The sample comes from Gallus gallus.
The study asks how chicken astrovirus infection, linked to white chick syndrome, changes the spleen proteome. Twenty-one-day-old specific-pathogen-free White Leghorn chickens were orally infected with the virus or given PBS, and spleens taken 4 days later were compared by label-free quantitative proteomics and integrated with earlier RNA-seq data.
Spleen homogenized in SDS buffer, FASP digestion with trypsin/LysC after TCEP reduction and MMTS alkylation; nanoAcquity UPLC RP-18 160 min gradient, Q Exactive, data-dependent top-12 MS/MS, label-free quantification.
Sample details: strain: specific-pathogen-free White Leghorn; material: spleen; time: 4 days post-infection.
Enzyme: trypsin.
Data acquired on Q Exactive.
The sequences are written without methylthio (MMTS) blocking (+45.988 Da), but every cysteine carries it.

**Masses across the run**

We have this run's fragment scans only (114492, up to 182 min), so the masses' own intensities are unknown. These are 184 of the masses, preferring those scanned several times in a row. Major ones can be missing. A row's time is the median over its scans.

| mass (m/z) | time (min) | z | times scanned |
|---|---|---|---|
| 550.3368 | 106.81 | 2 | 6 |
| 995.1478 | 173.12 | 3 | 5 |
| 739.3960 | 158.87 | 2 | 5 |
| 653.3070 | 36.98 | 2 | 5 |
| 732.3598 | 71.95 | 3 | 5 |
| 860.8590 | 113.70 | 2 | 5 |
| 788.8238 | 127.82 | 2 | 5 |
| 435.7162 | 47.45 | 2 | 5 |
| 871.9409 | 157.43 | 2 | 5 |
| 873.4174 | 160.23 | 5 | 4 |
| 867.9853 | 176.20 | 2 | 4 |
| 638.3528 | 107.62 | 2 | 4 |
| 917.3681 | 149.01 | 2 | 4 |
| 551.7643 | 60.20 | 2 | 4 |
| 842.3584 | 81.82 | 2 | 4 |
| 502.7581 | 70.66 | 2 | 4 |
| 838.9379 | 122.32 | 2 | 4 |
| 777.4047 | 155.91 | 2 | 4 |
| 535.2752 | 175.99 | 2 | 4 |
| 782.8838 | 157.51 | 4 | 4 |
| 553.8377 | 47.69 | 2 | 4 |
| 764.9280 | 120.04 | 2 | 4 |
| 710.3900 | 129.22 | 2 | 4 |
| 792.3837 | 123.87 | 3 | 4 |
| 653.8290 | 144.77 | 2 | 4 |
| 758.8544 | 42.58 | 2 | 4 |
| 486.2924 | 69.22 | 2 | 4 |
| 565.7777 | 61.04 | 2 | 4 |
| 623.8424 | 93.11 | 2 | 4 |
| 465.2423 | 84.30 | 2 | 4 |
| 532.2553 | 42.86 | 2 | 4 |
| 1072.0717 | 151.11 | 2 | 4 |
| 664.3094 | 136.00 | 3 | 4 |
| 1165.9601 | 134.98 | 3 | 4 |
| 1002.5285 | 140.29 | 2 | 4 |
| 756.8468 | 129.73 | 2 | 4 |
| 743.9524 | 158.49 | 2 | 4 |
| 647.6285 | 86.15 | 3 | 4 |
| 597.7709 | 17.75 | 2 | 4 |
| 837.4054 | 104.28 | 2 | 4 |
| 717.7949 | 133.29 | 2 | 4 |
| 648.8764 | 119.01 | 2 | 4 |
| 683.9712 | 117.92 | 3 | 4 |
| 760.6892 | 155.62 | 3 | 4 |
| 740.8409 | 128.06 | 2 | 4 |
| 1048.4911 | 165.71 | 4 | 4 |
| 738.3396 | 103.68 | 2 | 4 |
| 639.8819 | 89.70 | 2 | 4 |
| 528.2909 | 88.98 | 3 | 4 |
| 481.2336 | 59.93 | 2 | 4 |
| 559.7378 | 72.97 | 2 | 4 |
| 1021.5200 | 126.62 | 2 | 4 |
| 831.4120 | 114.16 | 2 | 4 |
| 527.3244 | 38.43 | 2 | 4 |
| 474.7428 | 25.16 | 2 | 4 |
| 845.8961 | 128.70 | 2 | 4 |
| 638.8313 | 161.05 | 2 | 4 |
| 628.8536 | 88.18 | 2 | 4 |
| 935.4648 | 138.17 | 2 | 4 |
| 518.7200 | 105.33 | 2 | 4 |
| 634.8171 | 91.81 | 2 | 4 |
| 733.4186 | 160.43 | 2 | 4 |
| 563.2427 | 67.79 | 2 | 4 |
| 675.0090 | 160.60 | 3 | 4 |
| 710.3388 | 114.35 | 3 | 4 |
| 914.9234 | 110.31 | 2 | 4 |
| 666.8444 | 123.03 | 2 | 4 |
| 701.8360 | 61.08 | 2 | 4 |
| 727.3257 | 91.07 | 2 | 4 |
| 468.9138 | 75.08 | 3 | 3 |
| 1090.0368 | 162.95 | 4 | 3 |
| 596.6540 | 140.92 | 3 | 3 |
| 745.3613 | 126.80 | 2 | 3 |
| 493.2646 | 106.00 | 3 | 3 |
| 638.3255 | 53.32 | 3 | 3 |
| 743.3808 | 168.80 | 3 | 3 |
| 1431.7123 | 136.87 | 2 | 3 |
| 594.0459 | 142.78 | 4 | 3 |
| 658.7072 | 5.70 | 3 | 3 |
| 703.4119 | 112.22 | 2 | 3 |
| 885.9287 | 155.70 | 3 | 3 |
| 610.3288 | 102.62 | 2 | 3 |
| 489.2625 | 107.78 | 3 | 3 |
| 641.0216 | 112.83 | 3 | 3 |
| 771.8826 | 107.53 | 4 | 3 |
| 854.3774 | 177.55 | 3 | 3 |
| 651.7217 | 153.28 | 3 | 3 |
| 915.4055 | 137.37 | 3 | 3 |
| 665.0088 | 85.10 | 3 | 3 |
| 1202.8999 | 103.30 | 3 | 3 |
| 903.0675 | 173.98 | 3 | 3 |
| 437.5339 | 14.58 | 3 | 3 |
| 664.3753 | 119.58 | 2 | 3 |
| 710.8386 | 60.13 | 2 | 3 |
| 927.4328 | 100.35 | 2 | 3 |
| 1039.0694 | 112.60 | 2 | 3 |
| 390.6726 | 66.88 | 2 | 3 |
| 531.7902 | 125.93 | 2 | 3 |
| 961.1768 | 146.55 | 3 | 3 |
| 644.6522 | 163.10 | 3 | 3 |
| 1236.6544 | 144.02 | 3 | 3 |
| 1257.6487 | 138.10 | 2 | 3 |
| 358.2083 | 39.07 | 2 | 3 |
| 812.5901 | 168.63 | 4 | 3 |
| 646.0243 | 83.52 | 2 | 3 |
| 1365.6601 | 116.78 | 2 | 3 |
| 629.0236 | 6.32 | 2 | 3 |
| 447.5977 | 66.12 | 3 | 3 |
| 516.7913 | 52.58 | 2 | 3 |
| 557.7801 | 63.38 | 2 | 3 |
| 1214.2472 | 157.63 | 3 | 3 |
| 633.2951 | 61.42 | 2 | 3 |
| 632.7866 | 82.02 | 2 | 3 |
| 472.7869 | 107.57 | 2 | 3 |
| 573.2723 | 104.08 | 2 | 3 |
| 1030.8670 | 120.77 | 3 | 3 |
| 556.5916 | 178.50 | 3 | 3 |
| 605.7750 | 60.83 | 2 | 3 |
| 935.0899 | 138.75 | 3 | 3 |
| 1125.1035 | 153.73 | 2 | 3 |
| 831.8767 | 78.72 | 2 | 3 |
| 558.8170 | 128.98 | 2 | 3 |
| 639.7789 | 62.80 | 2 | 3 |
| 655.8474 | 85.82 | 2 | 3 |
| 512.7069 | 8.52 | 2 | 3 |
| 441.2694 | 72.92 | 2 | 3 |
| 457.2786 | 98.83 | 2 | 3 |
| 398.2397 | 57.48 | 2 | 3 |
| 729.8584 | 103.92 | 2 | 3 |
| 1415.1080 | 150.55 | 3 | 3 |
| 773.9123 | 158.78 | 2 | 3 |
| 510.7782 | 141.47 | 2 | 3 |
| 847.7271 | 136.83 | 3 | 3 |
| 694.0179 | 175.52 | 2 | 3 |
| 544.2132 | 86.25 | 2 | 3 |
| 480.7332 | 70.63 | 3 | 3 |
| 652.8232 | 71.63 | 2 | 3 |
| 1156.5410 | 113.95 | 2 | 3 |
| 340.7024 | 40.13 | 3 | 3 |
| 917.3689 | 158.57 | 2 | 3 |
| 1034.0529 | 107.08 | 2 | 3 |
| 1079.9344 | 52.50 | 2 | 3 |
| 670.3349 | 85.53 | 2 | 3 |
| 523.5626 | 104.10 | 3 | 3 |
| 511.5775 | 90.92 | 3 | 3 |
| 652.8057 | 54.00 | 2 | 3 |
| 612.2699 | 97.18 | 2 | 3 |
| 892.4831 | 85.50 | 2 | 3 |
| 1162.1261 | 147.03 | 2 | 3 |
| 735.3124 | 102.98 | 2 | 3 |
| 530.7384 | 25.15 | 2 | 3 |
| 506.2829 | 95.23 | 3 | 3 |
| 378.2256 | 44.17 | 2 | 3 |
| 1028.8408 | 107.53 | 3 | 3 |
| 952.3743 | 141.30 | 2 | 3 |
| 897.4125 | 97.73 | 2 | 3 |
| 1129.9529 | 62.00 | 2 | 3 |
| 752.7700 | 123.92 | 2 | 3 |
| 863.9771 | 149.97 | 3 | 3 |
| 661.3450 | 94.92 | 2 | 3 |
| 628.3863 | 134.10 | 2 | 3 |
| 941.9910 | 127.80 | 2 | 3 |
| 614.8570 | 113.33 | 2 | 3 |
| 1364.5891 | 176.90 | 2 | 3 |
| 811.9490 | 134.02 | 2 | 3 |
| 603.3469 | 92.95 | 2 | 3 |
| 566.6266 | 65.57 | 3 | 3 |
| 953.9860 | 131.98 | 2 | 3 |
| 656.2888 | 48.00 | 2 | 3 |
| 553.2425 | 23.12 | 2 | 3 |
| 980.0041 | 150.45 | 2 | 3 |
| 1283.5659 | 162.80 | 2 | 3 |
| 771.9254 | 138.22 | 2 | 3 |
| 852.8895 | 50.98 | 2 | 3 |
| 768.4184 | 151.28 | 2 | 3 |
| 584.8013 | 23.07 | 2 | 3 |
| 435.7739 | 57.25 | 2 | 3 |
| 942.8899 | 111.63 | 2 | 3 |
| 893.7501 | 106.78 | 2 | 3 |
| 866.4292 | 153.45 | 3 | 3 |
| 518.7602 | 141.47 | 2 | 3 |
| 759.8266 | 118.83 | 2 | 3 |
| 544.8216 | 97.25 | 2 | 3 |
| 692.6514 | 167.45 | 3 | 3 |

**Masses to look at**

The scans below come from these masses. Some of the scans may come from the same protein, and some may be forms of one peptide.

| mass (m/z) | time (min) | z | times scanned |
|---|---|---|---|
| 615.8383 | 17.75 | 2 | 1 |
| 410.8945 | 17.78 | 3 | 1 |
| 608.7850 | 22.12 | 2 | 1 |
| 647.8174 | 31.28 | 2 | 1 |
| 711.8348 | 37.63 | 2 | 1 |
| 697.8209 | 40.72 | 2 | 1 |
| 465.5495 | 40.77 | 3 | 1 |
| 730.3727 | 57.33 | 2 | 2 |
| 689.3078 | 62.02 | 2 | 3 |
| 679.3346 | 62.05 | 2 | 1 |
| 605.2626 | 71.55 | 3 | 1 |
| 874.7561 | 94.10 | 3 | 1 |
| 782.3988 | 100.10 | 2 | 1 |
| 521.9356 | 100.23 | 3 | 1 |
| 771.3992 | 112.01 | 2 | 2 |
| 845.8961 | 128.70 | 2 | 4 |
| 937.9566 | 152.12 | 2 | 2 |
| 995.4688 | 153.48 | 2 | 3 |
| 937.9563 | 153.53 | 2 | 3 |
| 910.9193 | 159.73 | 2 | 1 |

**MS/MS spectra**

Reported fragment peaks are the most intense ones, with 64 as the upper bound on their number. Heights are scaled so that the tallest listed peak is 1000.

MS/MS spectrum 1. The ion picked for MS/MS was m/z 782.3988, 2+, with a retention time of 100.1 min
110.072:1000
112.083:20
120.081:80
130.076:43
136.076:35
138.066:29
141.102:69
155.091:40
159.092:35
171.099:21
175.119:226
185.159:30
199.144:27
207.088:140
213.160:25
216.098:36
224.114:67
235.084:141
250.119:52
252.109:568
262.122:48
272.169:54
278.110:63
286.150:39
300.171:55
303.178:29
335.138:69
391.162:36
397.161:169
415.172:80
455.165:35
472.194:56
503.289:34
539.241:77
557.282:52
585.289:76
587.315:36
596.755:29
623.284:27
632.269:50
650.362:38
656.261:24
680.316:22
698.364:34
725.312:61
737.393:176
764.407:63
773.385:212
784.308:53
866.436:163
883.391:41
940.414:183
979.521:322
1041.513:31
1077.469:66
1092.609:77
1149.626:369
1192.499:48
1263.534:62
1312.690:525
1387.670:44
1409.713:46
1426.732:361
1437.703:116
Proposed peptide: HNYGILESFTVQR (high)
Source protein: MHC class II beta (B6RCN6)
Fragment assignments: imm H = 110.072; imm F = 120.081; imm Y = 136.076; y1 = 175.119; a2 = 224.114; b2-NH3 = 235.084; b2 = 252.109; y2-NH3 = 286.150; y2 = 303.178; b3-H2O = 397.161; b3 = 415.172; b4-NH3 = 455.165; b4 = 472.194; y4 = 503.289; y5 = 650.362; b6 = 698.364; y6 = 737.393; y7 = 866.436; y8 = 979.521; y9 = 1092.609; y10 = 1149.626; y11 = 1312.690; y12-NH3 = 1409.713; y12 = 1426.732

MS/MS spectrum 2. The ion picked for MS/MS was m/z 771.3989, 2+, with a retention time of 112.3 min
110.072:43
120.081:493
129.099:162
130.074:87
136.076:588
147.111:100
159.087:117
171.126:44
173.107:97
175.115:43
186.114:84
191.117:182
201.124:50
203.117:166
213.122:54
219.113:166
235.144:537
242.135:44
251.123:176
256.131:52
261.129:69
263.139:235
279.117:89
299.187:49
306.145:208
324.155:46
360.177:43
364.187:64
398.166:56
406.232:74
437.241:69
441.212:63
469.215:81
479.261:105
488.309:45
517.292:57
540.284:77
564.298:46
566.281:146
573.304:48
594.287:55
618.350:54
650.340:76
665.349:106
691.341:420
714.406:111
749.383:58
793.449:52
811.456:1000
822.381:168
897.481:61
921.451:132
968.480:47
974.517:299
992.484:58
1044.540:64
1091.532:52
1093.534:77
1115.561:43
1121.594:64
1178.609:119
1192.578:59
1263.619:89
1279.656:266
Proposed peptide: YVTGFYPPEIEVK (high)
Source protein: MHC class II beta (B6RCN6)
Fragment assignments: imm F = 120.081; imm Y = 136.076; y1 = 147.111; VT internal = 201.124; a2 = 235.144; b2 = 263.139; TGF internal = 306.145; PPE internal = 324.155; b3 = 364.187; y7++ = 406.232; PPEI internal = 437.241; y4 = 488.309; PPEIE internal = 566.281; PPEIEV internal = 665.349; y6 = 714.406; y7-H2O = 793.449; y7 = 811.456; y8 = 974.517; y9 = 1121.594; y10 = 1178.609; y11 = 1279.656
Likely interfering peptide: AFIGKPAPDFTATAVMPDGQFK, 3+, precursor 770.39. Ions: b2 = 219.113; y4 = 479.261; y5 = 594.287; y6 = 691.341; y7 = 822.381; b9 = 897.481; y8 = 921.451; y9 = 992.484; y10 = 1093.534

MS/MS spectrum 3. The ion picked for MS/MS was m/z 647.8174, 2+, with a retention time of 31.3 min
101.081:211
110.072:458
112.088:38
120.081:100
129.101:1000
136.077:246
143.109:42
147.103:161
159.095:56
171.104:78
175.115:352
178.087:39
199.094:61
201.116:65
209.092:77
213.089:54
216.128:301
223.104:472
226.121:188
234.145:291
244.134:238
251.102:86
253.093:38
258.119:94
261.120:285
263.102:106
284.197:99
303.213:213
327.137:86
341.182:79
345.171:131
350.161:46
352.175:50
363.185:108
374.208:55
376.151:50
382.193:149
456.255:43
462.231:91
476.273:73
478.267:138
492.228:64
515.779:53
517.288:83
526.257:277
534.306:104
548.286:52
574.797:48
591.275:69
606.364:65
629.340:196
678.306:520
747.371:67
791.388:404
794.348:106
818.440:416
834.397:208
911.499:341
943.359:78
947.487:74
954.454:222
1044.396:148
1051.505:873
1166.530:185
Proposed peptide: KDPYISEEASR (high)
Source protein: Zona occludens protein 1 (TJP1, A0A8V1A0B4)
Fragment assignments: imm R-NH3 = 112.088; imm Y = 136.077; b2-H2O = 226.121; b3 = 341.182; PYI internal = 374.208; DPY internal = 376.151; y4 = 462.231; y9++ = 526.257; y5 = 591.275; y6 = 678.306; y7 = 791.388; y8 = 954.454; y9 = 1051.505; y10 = 1166.530

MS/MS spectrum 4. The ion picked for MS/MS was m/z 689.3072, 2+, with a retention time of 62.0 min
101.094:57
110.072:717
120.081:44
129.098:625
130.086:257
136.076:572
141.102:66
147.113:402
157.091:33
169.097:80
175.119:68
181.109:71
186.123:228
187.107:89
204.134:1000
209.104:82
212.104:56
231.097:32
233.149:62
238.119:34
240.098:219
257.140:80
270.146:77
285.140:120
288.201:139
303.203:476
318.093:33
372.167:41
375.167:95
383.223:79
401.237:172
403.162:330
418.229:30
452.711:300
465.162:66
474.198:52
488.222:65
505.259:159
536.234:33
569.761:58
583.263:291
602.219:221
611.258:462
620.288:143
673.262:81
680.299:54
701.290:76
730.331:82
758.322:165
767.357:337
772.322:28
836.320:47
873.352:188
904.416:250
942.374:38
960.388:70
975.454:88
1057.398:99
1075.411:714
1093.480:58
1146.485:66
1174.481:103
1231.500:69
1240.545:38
Proposed peptide: [-17.0265]-QQYAHFDSDVGK (high)
Source protein: MHC class II beta (B6RCN6)
Fragment assignments: imm H = 110.072; imm F = 120.081; y1-NH3 = 130.086; imm Y = 136.076; y1 = 147.113; AH-CO internal = 181.109; y2-H2O = 186.123; y2-NH3 = 187.107; y2 = 204.134; AH internal = 209.104; a2 = 212.104; b2 = 240.098; y3 = 303.203; DSD internal = 318.093; YAH internal = 372.167; a3 = 375.167; b3 = 403.162; y4 = 418.229; y8++ = 452.711; FDSD internal = 465.162; b4 = 474.198; y5 = 505.259; y10++ = 569.761; a5 = 583.263; b5 = 611.258; y6 = 620.288; precursor-H2O++ = 680.299; a6 = 730.331; b6 = 758.322; y7 = 767.357; b7 = 873.352; y8 = 904.416; b8-H2O = 942.374; b8 = 960.388; y9 = 975.454; b9-H2O = 1057.398; b9 = 1075.411; a10 = 1146.485; b10 = 1174.481; b11 = 1231.500

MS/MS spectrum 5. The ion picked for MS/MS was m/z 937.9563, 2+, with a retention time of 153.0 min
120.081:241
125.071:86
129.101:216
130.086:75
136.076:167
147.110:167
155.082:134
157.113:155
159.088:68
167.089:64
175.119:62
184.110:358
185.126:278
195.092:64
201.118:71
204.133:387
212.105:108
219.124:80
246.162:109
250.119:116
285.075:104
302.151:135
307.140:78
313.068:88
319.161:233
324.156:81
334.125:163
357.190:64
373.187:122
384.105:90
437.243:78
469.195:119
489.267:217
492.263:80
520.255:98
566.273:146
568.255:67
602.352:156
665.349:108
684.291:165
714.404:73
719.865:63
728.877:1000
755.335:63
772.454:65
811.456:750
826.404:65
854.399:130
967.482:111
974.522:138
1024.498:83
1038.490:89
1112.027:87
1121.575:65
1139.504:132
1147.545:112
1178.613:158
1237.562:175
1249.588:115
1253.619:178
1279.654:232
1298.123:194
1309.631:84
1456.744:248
Relative to scan 2, the neutral mass is about 333.11 Da heavier. Shared peaks include that scan's y1, y6, y7, y8, y9, y10 and y11.
Proposed peptide: LACYVTGFYPPEIEVK (high)
Source protein: MHC class II beta (B6RCN6)
Fragment assignments: imm F = 120.081; y1-H2O = 129.101; y1-NH3 = 130.086; imm Y = 136.076; y1 = 147.110; b2 = 185.126; PPE internal = 324.156; b3 = 334.125; ACY internal = 384.105; PPEI internal = 437.243; PPEIEV internal = 665.349; y6 = 714.404; y7 = 811.456; y8 = 974.522; y9 = 1121.575; y10 = 1178.613; y11 = 1279.654

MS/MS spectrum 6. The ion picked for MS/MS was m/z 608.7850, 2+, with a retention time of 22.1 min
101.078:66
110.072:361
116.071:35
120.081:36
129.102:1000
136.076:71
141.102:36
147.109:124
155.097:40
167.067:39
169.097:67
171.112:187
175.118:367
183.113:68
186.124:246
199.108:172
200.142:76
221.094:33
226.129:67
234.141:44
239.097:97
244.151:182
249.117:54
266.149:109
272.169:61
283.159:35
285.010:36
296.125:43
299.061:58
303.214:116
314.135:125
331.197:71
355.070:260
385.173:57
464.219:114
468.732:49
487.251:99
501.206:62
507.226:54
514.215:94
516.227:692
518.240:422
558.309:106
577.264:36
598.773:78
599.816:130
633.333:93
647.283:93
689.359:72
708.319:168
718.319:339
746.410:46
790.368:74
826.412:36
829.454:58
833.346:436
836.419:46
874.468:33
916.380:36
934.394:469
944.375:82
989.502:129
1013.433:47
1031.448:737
Proposed peptide: GKPTDAEPMDR (high)
Source protein: Zona occludens protein 1 (TJP1, A0A8V1A0B4)
Fragment assignments: b2-NH3 = 169.097; PT-CO internal = 171.112; y1 = 175.118; b2 = 186.124; PT internal = 199.108; b3-NH3 = 266.149; PTD-H2O internal = 296.125; PTD internal = 314.135; PTDA internal = 385.173; b9++ = 464.219; y9-H2O++ = 507.226; PTDAE internal = 514.215; y9++ = 516.227; y4 = 518.240; y5 = 647.283; y6 = 718.319; y7 = 833.346; y8-H2O = 916.380; y8 = 934.394; y9-H2O = 1013.433; y9 = 1031.448

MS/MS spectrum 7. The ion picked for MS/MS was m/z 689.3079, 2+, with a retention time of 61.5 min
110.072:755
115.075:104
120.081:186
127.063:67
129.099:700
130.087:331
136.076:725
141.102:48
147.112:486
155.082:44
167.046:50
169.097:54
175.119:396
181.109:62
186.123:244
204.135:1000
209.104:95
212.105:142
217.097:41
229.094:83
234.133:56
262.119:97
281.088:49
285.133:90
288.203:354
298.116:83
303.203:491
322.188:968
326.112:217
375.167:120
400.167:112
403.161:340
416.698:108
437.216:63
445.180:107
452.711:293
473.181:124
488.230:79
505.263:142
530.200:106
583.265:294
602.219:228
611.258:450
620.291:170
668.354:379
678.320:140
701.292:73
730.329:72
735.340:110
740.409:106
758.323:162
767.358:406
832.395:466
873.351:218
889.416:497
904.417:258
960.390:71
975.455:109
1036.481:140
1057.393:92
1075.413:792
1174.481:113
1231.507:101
The same precursor as scan 4. Recurring here: that scan's y2, y3, y5, y6, y7, y8, y8++ and y9.
Proposed peptide: [-17.0265]-QQYAHFDSDVGK (high)
Source protein: MHC class II beta (B6RCN6)
Fragment assignments: imm H = 110.072; imm F = 120.081; y1-NH3 = 130.087; imm Y = 136.076; y1 = 147.112; AH-CO internal = 181.109; y2-H2O = 186.123; y2 = 204.135; AH internal = 209.104; a2 = 212.105; HF internal = 285.133; y3 = 303.203; a3 = 375.167; b3 = 403.161; y8++ = 452.711; y9++ = 488.230; y5 = 505.263; a5 = 583.265; b5 = 611.258; y6 = 620.291; a6 = 730.329; b6 = 758.323; y7 = 767.358; b7 = 873.351; y8 = 904.417; b8 = 960.390; y9 = 975.455; b9-H2O = 1057.393; b9 = 1075.413; b10 = 1174.481; b11 = 1231.507

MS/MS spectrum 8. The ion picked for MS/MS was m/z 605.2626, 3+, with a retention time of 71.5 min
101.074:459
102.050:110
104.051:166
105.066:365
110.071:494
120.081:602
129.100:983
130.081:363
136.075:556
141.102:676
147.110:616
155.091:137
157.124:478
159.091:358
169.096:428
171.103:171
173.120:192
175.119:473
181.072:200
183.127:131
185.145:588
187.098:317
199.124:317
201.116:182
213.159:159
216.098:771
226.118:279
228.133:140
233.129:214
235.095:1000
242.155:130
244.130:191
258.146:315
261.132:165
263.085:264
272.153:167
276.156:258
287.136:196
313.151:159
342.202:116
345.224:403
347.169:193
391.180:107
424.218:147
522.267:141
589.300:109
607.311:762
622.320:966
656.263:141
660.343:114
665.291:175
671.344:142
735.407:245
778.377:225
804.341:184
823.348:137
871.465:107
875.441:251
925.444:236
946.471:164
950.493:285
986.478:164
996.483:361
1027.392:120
Proposed peptide: APPYEEHWSYYDEK (medium)
Source protein: Zona occludens protein 1 (TJP1, A0A8V1A0B4), if the peptide is right
Fragment assignments: imm H = 110.071; imm Y = 136.075; a2 = 141.102; imm W = 159.091; b2 = 169.096; y2-H2O = 258.146; y2 = 276.156; y3 = 391.180; y6 = 804.341; y12++ = 823.348

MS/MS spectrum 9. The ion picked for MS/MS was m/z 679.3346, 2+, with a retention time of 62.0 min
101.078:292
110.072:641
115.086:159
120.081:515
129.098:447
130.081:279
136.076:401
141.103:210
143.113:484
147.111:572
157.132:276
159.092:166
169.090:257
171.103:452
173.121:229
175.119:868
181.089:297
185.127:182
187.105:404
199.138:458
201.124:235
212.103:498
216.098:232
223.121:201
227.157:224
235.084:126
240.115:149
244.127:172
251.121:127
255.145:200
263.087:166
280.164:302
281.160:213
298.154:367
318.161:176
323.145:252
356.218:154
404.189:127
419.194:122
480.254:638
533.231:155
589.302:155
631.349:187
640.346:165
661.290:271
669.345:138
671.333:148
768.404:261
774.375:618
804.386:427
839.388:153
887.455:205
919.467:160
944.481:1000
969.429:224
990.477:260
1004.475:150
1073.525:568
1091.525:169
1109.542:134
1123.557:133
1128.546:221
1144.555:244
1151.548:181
Proposed peptide: GGPAEGLLQENDR as its M+2 isotope (high)
Source protein: Zona occludens protein 1 (TJP1, A0A8V1A0B4)
Fragment assignments: y1 = 175.119; b3 = 212.103; y3 = 404.189; y4 = 533.231; y5 = 661.290; y6 = 774.375; y7 = 887.455; y8 = 944.481; y9 = 1073.525; y10 = 1144.555

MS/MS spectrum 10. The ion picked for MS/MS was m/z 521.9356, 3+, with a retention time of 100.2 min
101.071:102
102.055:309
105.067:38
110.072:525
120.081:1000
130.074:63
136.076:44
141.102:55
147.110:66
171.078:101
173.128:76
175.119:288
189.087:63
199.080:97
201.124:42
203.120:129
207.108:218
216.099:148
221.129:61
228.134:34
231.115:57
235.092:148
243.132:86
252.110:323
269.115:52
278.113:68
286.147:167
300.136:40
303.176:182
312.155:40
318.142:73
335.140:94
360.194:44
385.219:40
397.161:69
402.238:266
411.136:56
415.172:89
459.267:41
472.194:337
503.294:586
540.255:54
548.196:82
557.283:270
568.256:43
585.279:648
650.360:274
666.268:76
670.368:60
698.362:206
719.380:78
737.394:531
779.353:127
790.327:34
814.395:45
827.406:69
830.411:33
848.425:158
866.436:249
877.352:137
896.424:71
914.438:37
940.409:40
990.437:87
The same neutral mass as scan 1, at another charge and at about the same time. Recurring here: scan 1's b4, b6, y1, y2, y4, y5, y6 and y7.
Proposed peptide: HNYGILESFTVQR (high)
Source protein: MHC class II beta (B6RCN6)
Fragment assignments: imm Q = 101.071; imm E = 102.055; imm H = 110.072; imm F = 120.081; imm Y = 136.076; TV-CO internal = 173.128; y1 = 175.119; TV internal = 201.124; VQ internal = 228.134; LE internal = 243.132; b2 = 252.110; NY internal = 278.113; y2 = 303.176; y6-H2O++ = 360.194; y3-NH3 = 385.219; b3-H2O = 397.161; b3 = 415.172; b4 = 472.194; y4 = 503.294; a5 = 557.283; b5-NH3 = 568.256; b5 = 585.279; y5 = 650.360; a6 = 670.368; b6 = 698.362; y6-H2O = 719.380; y6 = 737.394; b7 = 827.406; y7-H2O = 848.425; y7 = 866.436; b8-H2O = 896.424; b8 = 914.438

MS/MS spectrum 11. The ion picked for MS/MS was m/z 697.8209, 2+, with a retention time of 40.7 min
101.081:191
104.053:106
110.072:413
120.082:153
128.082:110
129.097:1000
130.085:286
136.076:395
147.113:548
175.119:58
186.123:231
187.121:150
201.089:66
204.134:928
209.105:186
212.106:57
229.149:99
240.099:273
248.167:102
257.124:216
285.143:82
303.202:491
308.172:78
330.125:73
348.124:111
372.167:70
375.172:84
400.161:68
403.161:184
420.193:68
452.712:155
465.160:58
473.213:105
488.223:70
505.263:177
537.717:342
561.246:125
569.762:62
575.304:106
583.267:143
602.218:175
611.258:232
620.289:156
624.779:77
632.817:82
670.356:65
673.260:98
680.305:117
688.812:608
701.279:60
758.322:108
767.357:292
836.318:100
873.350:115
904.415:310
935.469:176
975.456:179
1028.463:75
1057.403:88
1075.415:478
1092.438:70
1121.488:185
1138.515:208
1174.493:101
Relative to scan 7, the neutral mass is about 17.03 Da heavier. The peaks in common include scan 7's y2, y3, y5, y6, y7, y8, y8++ and y9. Moved by the same mass: that scan's b9 to 1092.438.
Proposed peptide: QQYAHFDSDVGK (high)
Source protein: MHC class II beta (B6RCN6)
Fragment assignments: imm H = 110.072; imm F = 120.082; y1-NH3 = 130.085; imm Y = 136.076; y1 = 147.113; y2-H2O = 186.123; y2 = 204.134; AH internal = 209.105; b2-NH3 = 240.099; b2 = 257.124; y3 = 303.202; YAH internal = 372.167; HFD internal = 400.161; b3-NH3 = 403.161; y8++ = 452.712; FDSD internal = 465.160; b4-H2O = 473.213; y5 = 505.263; b9-H2O++ = 537.717; y10-NH3++ = 561.246; y10++ = 569.762; b5-NH3 = 611.258; y6 = 620.289; precursor-H2O++ = 688.812; b6-NH3 = 758.322; y7 = 767.357; b7-NH3 = 873.350; y8 = 904.415; y9 = 975.456; b9-NH3 = 1075.415; b9 = 1092.438; y10-NH3 = 1121.488; y10 = 1138.515

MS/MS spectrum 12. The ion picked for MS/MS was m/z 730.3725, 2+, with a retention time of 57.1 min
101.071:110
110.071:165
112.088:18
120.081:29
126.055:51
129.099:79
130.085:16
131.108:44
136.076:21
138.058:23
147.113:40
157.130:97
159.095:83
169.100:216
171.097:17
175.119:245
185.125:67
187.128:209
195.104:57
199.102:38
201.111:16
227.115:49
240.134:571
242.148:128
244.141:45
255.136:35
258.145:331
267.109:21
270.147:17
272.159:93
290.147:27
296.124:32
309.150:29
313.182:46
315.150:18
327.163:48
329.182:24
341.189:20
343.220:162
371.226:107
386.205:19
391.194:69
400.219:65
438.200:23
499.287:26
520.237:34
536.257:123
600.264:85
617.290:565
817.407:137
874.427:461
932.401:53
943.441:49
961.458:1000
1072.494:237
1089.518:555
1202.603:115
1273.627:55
Proposed peptide: VSALQSGSLPETDR (high)
Source protein: MHC class II beta (B6RCN6)
Fragment assignments: imm Q = 101.071; imm R-NH3 = 112.088; b2-H2O = 169.100; y1 = 175.119; b3-H2O = 240.134; LQ internal = 242.148; b3 = 258.145; SAL internal = 272.159; y2 = 290.147; LQS internal = 329.182; b4 = 371.226; LQSG internal = 386.205; y3 = 391.194; SALQ internal = 400.219; b5 = 499.287; y4 = 520.237; y10-H2O++ = 536.257; y5-NH3 = 600.264; y5 = 617.290; y7 = 817.407; y8 = 874.427; y9-H2O = 943.441; y9 = 961.458; y10-NH3 = 1072.494; y10 = 1089.518; y11 = 1202.603

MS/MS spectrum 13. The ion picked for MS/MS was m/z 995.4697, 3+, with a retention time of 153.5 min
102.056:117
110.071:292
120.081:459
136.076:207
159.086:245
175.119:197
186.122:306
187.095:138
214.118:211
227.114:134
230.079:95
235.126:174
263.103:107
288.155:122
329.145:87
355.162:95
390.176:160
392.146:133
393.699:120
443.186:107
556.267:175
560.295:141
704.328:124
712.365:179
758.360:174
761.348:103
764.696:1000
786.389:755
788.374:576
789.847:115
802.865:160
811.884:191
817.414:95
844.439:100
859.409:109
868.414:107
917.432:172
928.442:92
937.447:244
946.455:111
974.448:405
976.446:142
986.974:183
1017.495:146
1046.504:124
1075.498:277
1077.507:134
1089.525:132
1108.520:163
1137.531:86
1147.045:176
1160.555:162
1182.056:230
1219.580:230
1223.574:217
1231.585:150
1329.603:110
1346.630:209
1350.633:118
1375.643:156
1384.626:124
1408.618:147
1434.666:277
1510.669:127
Proposed peptide: YVADTPLDEYQVEIWNSDAEILENR as its M+2 isotope (low); YVADTPLDEYQ[+0.9840]VEIWNSDAEILENR as its M+1 isotope (very low)
The 1 Da shift has two readings: isotope or deamidation.
Source protein: a variant or close relative of MHC class II beta (B6RCN6), if the peptide is right
Fragment assignments, taking the likeliest candidate: imm E = 102.056; imm Y = 136.076; y1 = 175.119; y7 = 844.439; y9 = 1046.504; y10 = 1160.555; y11-NH3 = 1329.603; y11 = 1346.630

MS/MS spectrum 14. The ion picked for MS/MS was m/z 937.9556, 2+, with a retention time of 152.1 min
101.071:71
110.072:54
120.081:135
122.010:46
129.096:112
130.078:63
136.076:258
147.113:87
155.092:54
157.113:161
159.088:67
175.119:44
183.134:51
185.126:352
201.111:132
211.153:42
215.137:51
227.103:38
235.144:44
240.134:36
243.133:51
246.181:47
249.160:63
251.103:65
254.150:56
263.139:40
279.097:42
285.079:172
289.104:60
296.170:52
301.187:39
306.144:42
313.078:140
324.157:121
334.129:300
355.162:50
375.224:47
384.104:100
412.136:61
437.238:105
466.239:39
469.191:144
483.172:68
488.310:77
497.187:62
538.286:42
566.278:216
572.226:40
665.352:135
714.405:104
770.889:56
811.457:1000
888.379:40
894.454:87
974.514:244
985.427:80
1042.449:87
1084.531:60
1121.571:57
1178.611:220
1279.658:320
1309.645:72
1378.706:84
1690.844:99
The same precursor as scan 5. The peaks in common include that scan's b3, y1, y6, y7, y8, y9, y10 and y11.
Proposed peptide: LACYVTGFYPPEIEVK (high)
Source protein: MHC class II beta (B6RCN6)
Fragment assignments: imm F = 120.081; imm Y = 136.076; y1 = 147.113; b2 = 185.126; EI-CO internal = 215.137; PE internal = 227.103; YV-CO internal = 235.144; EI internal = 243.133; y2 = 246.181; YV internal = 263.139; TGF internal = 306.144; PPE internal = 324.157; b3 = 334.129; y3 = 375.224; ACY internal = 384.104; CYV internal = 412.136; PPEI internal = 437.238; a4 = 469.191; ACYV internal = 483.172; y4 = 488.310; b4 = 497.187; PPEIEV internal = 665.352; y6 = 714.405; y7 = 811.457; y8 = 974.514; y9 = 1121.571; y10 = 1178.611; y11 = 1279.658; y12 = 1378.706

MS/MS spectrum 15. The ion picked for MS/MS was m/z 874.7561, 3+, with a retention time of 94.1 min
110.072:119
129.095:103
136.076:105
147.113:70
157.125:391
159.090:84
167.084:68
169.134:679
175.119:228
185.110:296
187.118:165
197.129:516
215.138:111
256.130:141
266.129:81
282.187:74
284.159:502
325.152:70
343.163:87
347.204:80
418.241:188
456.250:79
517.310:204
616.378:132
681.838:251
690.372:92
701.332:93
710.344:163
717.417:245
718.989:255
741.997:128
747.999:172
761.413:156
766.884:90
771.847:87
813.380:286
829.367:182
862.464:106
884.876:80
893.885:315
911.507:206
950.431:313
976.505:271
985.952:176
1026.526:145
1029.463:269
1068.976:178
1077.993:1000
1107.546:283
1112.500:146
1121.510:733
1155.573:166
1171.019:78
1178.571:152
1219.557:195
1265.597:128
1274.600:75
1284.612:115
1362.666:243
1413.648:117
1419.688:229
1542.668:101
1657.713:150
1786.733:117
Proposed peptide: AIPVSPSALEDEEEEDGHTVVATAR (high)
Source protein: Zona occludens protein 1 (TJP1, A0A8V1A0B4)
Fragment assignments: imm H = 110.072; PV-CO internal = 169.134; y1 = 175.119; PV internal = 197.129; PSA internal = 256.130; b3 = 282.187; PVS internal = 284.159; SPSA internal = 343.163; y3 = 347.204; y4 = 418.241; y9++ = 456.250; y5 = 517.310; y6 = 616.378; y7 = 717.417; y14++ = 771.847; y23+++ = 813.380; y15++ = 829.367; y16-H2O++ = 884.876; y16++ = 893.885; y9 = 911.507; y17++ = 950.431; y18++ = 985.952; y10 = 1026.526; y19++ = 1029.463; y20-H2O++ = 1068.976; y20++ = 1077.993; y21-H2O++ = 1112.500; y21++ = 1121.510; y11 = 1155.573; y23++ = 1219.557; y12 = 1284.612; y13 = 1413.648; y15 = 1657.713

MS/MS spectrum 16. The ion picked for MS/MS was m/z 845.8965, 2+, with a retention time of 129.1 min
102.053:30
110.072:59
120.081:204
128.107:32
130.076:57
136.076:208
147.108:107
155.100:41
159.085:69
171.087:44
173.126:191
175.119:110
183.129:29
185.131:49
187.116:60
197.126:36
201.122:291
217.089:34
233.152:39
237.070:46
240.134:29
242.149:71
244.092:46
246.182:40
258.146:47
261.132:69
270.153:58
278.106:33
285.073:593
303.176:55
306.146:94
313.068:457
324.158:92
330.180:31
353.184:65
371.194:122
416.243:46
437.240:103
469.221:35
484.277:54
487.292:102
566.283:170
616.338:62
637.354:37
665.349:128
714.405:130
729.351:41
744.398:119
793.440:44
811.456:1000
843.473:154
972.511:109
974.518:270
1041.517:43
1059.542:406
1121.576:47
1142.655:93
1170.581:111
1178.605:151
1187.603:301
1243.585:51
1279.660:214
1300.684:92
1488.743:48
Against scan 2, this peptide measures about 149.00 Da heavier. Recurring here: that scan's y6, y7, y8, y9, y10 and y11.
Proposed peptide: CYVTGFYPPEIEVK (high)
Source protein: MHC class II beta (B6RCN6)
Fragment assignments: imm E = 102.053; imm F = 120.081; imm Y = 136.076; VT internal = 201.122; VTG-H2O internal = 240.134; y2 = 246.182; VTG internal = 258.146; a2 = 285.073; TGF internal = 306.146; b2 = 313.068; PPE internal = 324.158; PPEI internal = 437.240; PPEIE internal = 566.283; PPEIEV internal = 665.349; y6 = 714.405; y7-H2O = 793.440; y7 = 811.456; y8 = 974.518; y9 = 1121.576; y10 = 1178.605; y11 = 1279.660

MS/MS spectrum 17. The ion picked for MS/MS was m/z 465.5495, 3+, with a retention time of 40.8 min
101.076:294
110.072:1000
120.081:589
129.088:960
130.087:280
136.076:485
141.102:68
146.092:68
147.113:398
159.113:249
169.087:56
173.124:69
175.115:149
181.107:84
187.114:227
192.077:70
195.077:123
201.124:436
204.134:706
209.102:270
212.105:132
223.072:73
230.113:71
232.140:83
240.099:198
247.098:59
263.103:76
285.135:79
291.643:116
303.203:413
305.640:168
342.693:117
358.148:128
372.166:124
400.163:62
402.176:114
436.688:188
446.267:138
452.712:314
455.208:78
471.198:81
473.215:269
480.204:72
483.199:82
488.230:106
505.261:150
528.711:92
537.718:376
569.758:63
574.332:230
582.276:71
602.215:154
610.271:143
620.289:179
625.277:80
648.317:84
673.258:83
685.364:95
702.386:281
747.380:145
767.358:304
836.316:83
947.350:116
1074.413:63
Same neutral mass as scan 11, at another charge and at about the same time. The peaks in common include scan 11's y1, y2, y3, y5, y6, y7, y8++ and y10++.
Proposed peptide: QQYAHFDSDVGK (high)
Source protein: MHC class II beta (B6RCN6)
Fragment assignments: imm H = 110.072; imm F = 120.081; y1-NH3 = 130.087; imm Y = 136.076; y1 = 147.113; AH-CO internal = 181.107; y2 = 204.134; AH internal = 209.102; b2-NH3 = 240.099; FD internal = 263.103; HF internal = 285.135; y3 = 303.203; b5-H2O++ = 305.640; YAH internal = 372.166; HFD internal = 400.163; b3-H2O = 402.176; b7-H2O++ = 436.688; y8++ = 452.712; AHFD internal = 471.198; b4-H2O = 473.215; b8-H2O++ = 480.204; y9++ = 488.230; y5 = 505.261; b9-H2O++ = 537.718; y10++ = 569.758; b5-H2O = 610.271; y6 = 620.289; y11-NH3++ = 625.277; y7 = 767.358

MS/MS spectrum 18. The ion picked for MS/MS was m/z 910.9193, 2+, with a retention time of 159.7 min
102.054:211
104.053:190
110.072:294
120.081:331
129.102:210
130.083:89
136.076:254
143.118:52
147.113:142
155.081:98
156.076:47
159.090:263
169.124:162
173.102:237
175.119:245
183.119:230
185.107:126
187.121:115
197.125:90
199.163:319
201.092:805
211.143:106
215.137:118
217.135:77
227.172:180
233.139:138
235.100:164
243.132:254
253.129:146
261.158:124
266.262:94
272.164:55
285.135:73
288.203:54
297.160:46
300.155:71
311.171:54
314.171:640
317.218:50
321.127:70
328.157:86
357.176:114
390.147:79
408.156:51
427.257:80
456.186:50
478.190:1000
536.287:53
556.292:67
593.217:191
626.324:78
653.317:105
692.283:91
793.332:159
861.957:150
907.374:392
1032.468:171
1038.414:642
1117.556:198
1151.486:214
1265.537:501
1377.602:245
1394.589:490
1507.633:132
Proposed peptide: AELLENLM[+15.9949]NIADGPCR (medium); AELLENLMNIADGP[+15.9949]CR (very low)
Same sequence; the site is what is uncertain.
Source protein: MHC class II beta (B6RCN6)
Fragment assignments, taking the likeliest candidate: imm E = 102.054; imm M = 104.053; y1 = 175.119; IAD internal = 300.155; b3 = 314.171; LEN internal = 357.176; b4 = 427.257; y4 = 478.190; b5 = 556.292; y5 = 593.217; b6-NH3 = 653.317; y9 = 1038.414; y10 = 1151.486; y11 = 1265.537; y12 = 1394.589

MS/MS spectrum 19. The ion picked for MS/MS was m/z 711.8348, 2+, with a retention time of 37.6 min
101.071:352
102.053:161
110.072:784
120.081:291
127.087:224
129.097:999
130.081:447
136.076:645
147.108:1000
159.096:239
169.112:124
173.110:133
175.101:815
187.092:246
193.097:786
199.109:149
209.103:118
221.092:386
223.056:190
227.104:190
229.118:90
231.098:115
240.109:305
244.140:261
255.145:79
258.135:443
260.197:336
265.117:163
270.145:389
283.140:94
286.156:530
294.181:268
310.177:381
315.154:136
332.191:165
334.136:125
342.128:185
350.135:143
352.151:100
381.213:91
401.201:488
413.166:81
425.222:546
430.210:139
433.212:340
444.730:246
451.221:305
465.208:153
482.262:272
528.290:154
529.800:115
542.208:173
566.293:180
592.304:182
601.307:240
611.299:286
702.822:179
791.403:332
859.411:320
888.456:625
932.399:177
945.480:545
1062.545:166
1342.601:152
Proposed peptide: GYEQGPPQAYNAK (high)
Source protein: Zona occludens protein 1 (TJP1, A0A8V1A0B4)
Fragment assignments: imm Q = 101.071; imm Y = 136.076; a2 = 193.097; b2 = 221.092; QGP internal = 283.140; y3 = 332.191; b3 = 350.135; y8++ = 444.730; y5 = 566.293; precursor-H2O++ = 702.822; y7 = 791.403; y8 = 888.456; y9 = 945.480

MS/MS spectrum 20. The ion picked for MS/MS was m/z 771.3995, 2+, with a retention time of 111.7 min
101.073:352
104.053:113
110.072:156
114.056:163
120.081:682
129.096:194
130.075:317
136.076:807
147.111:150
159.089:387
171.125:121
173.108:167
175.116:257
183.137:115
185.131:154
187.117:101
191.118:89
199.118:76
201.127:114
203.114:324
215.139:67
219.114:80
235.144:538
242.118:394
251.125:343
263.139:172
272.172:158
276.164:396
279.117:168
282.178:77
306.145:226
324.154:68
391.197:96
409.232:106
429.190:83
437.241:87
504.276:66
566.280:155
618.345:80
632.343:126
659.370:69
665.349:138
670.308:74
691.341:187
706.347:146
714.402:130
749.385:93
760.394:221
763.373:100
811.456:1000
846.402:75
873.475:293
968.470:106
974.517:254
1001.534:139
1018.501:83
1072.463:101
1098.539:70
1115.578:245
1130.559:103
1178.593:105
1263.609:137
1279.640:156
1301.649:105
The same precursor as scan 2. Shared peaks include that scan's b2, y1, y6, y7, y8, y10 and y11.
Proposed peptide: YVTGFYPPEIEVK (high)
Source protein: MHC class II beta (B6RCN6)
Fragment assignments: imm F = 120.081; imm Y = 136.076; y1 = 147.111; a2 = 235.144; b2 = 263.139; TGF internal = 306.145; PPE internal = 324.154; PPEI internal = 437.241; PPEIE internal = 566.280; PPEIEV internal = 665.349; y6 = 714.402; y7 = 811.456; y8 = 974.517; y10 = 1178.593; y11 = 1279.640

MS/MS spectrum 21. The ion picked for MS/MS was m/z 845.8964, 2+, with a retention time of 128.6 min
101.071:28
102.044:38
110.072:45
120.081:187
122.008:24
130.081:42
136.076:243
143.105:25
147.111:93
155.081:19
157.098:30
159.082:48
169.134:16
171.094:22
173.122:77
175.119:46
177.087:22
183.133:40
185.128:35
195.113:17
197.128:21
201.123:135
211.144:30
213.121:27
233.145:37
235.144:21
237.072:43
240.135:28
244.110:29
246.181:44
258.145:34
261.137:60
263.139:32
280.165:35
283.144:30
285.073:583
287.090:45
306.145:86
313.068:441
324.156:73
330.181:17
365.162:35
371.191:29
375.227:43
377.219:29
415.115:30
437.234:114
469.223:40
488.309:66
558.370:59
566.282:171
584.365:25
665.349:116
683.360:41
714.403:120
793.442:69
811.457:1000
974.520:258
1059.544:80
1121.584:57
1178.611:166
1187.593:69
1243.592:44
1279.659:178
The same precursor as scan 16. The peaks in common include that scan's b2, y2, y6, y7, y8, y9, y10 and y11.
Proposed peptide: CYVTGFYPPEIEVK (high)
Source protein: MHC class II beta (B6RCN6)
Fragment assignments: imm F = 120.081; a1 = 122.008; imm Y = 136.076; y1 = 147.111; PP internal = 195.113; VT internal = 201.123; YV-CO internal = 235.144; VTG-H2O internal = 240.135; y2 = 246.181; VTG internal = 258.145; YV internal = 263.139; a2 = 285.073; TGF internal = 306.145; b2 = 313.068; PPE internal = 324.156; y3 = 375.227; y4 = 488.309; PPEIE internal = 566.282; PPEIEV internal = 665.349; y6 = 714.403; y7-H2O = 793.442; y7 = 811.457; y8 = 974.520; y9 = 1121.584; y10 = 1178.611; y11 = 1279.659

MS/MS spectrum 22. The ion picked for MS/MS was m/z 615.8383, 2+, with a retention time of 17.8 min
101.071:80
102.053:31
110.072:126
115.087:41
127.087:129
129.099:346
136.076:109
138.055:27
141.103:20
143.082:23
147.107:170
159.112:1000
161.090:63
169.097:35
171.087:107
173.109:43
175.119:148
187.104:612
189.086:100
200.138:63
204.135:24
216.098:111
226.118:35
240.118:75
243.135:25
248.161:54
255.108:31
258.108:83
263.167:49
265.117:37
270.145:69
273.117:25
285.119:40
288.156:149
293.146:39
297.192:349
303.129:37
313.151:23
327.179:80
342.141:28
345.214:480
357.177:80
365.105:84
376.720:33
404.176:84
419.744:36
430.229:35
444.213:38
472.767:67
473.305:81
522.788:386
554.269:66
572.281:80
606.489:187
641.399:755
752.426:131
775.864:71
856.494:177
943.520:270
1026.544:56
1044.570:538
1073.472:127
Proposed peptide: SVTSSQPAKPTK (high)
Source protein: Zona occludens protein 1 (TJP1, A0A8V1A0B4)
Fragment assignments: imm Q = 101.071; a2 = 159.112; b2-H2O = 169.097; TS internal = 189.086; AK internal = 200.138; SQ internal = 216.098; QP internal = 226.118; y2 = 248.161; b3-H2O = 270.145; SSQ-H2O internal = 285.119; b3 = 288.156; PAK internal = 297.192; SSQ internal = 303.129; SQP internal = 313.151; y3 = 345.214; b4-H2O = 357.177; y7-NH3++ = 376.720; TSSQ internal = 404.176; y8-H2O++ = 419.744; b5-H2O = 444.213; y4 = 473.305; y10++ = 522.788; y6 = 641.399; y7-NH3 = 752.426; y8 = 856.494; y9 = 943.520; y10 = 1044.570

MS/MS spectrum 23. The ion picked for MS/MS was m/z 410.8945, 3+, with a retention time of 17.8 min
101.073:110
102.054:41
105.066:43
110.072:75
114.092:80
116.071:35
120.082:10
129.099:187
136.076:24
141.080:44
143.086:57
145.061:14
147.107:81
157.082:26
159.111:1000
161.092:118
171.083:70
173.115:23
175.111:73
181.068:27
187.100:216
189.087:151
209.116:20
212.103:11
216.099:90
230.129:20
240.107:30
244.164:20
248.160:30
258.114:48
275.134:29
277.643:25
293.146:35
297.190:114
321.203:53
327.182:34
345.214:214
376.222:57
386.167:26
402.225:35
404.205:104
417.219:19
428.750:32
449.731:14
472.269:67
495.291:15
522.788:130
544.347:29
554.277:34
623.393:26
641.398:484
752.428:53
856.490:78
The same neutral mass as scan 22, in a different charge state and at about the same time. The peaks in common include scan 22's y2, y3, y6, y8 and y10++.
Proposed peptide: SVTSSQPAKPTK (high)
Source protein: Zona occludens protein 1 (TJP1, A0A8V1A0B4)
Fragment assignments: y2-NH3++ = 116.071; a2 = 159.111; TS-CO internal = 161.092; TS internal = 189.087; SQ internal = 216.099; y2 = 248.160; PAK internal = 297.190; y6++ = 321.203; y3 = 345.214; y8++ = 428.750; y9++ = 472.269; PAKPT internal = 495.291; y10++ = 522.788; y5 = 544.347; y6-H2O = 623.393; y6 = 641.398; y7-NH3 = 752.428; y8 = 856.490

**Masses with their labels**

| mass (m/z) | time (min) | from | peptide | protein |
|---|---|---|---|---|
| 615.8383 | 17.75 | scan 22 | SVTSSQPAKPTK | TJP1 |
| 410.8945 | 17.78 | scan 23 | SVTSSQPAKPTK | TJP1 |
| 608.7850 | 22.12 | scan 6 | GKPTDAEPMDR | TJP1 |
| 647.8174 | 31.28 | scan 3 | KDPYISEEASR | TJP1 |
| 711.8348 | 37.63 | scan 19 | GYEQGPPQAYNAK | TJP1 |
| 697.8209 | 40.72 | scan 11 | QQYAHFDSDVGK | MHC class II beta (B6RCN6) |
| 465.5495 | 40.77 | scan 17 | QQYAHFDSDVGK | MHC class II beta (B6RCN6) |
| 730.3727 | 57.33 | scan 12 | VSALQSGSLPETDR | MHC class II beta (B6RCN6) |
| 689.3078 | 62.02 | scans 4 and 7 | [-17.0265]-QQYAHFDSDVGK | MHC class II beta (B6RCN6) |
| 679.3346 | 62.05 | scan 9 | GGPAEGLLQENDR as its M+2 isotope | TJP1 |
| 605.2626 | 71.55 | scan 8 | APPYEEHWSYYDEK (uncertain) | TJP1, if the peptide is right |
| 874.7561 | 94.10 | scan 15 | AIPVSPSALEDEEEEDGHTVVATAR | TJP1 |
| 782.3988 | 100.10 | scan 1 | HNYGILESFTVQR | MHC class II beta (B6RCN6) |
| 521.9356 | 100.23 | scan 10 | HNYGILESFTVQR | MHC class II beta (B6RCN6) |
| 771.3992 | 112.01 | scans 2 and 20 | YVTGFYPPEIEVK | MHC class II beta (B6RCN6) |
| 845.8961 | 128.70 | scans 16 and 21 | CYVTGFYPPEIEVK | MHC class II beta (B6RCN6) |
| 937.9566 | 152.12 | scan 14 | LACYVTGFYPPEIEVK | MHC class II beta (B6RCN6) |
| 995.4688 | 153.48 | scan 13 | YVADTPLDEYQVEIWNSDAEILENR as its M+2 isotope (only a guess) | a variant or close relative of MHC class II beta (B6RCN6), if the peptide is right |
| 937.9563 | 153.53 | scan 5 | LACYVTGFYPPEIEVK | MHC class II beta (B6RCN6) |
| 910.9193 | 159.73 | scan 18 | AELLENLM[+15.9949]NIADGPCR (site uncertain) | MHC class II beta (B6RCN6) |

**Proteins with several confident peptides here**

- Scans 1, 2, 4, 5, 7, 10, 11, 12, 14, 16, 17, 18, 20 and 21: 7 peptides of MHC class II beta (B6RCN6). These scans cover residues 61-72, 91-119 and 127-156 of its 263 residues. Scan 13 may belong here too.
- Scans 3, 6, 9, 15, 19, 22 and 23: 6 peptides of Zona occludens protein 1 (TJP1, A0A8V1A0B4). These scans cover residues 262-274, 376-387, 1125-1135, 1328-1340, 1531-1541 and 1732-1756 of its 1887 residues. Scan 8 may belong here too.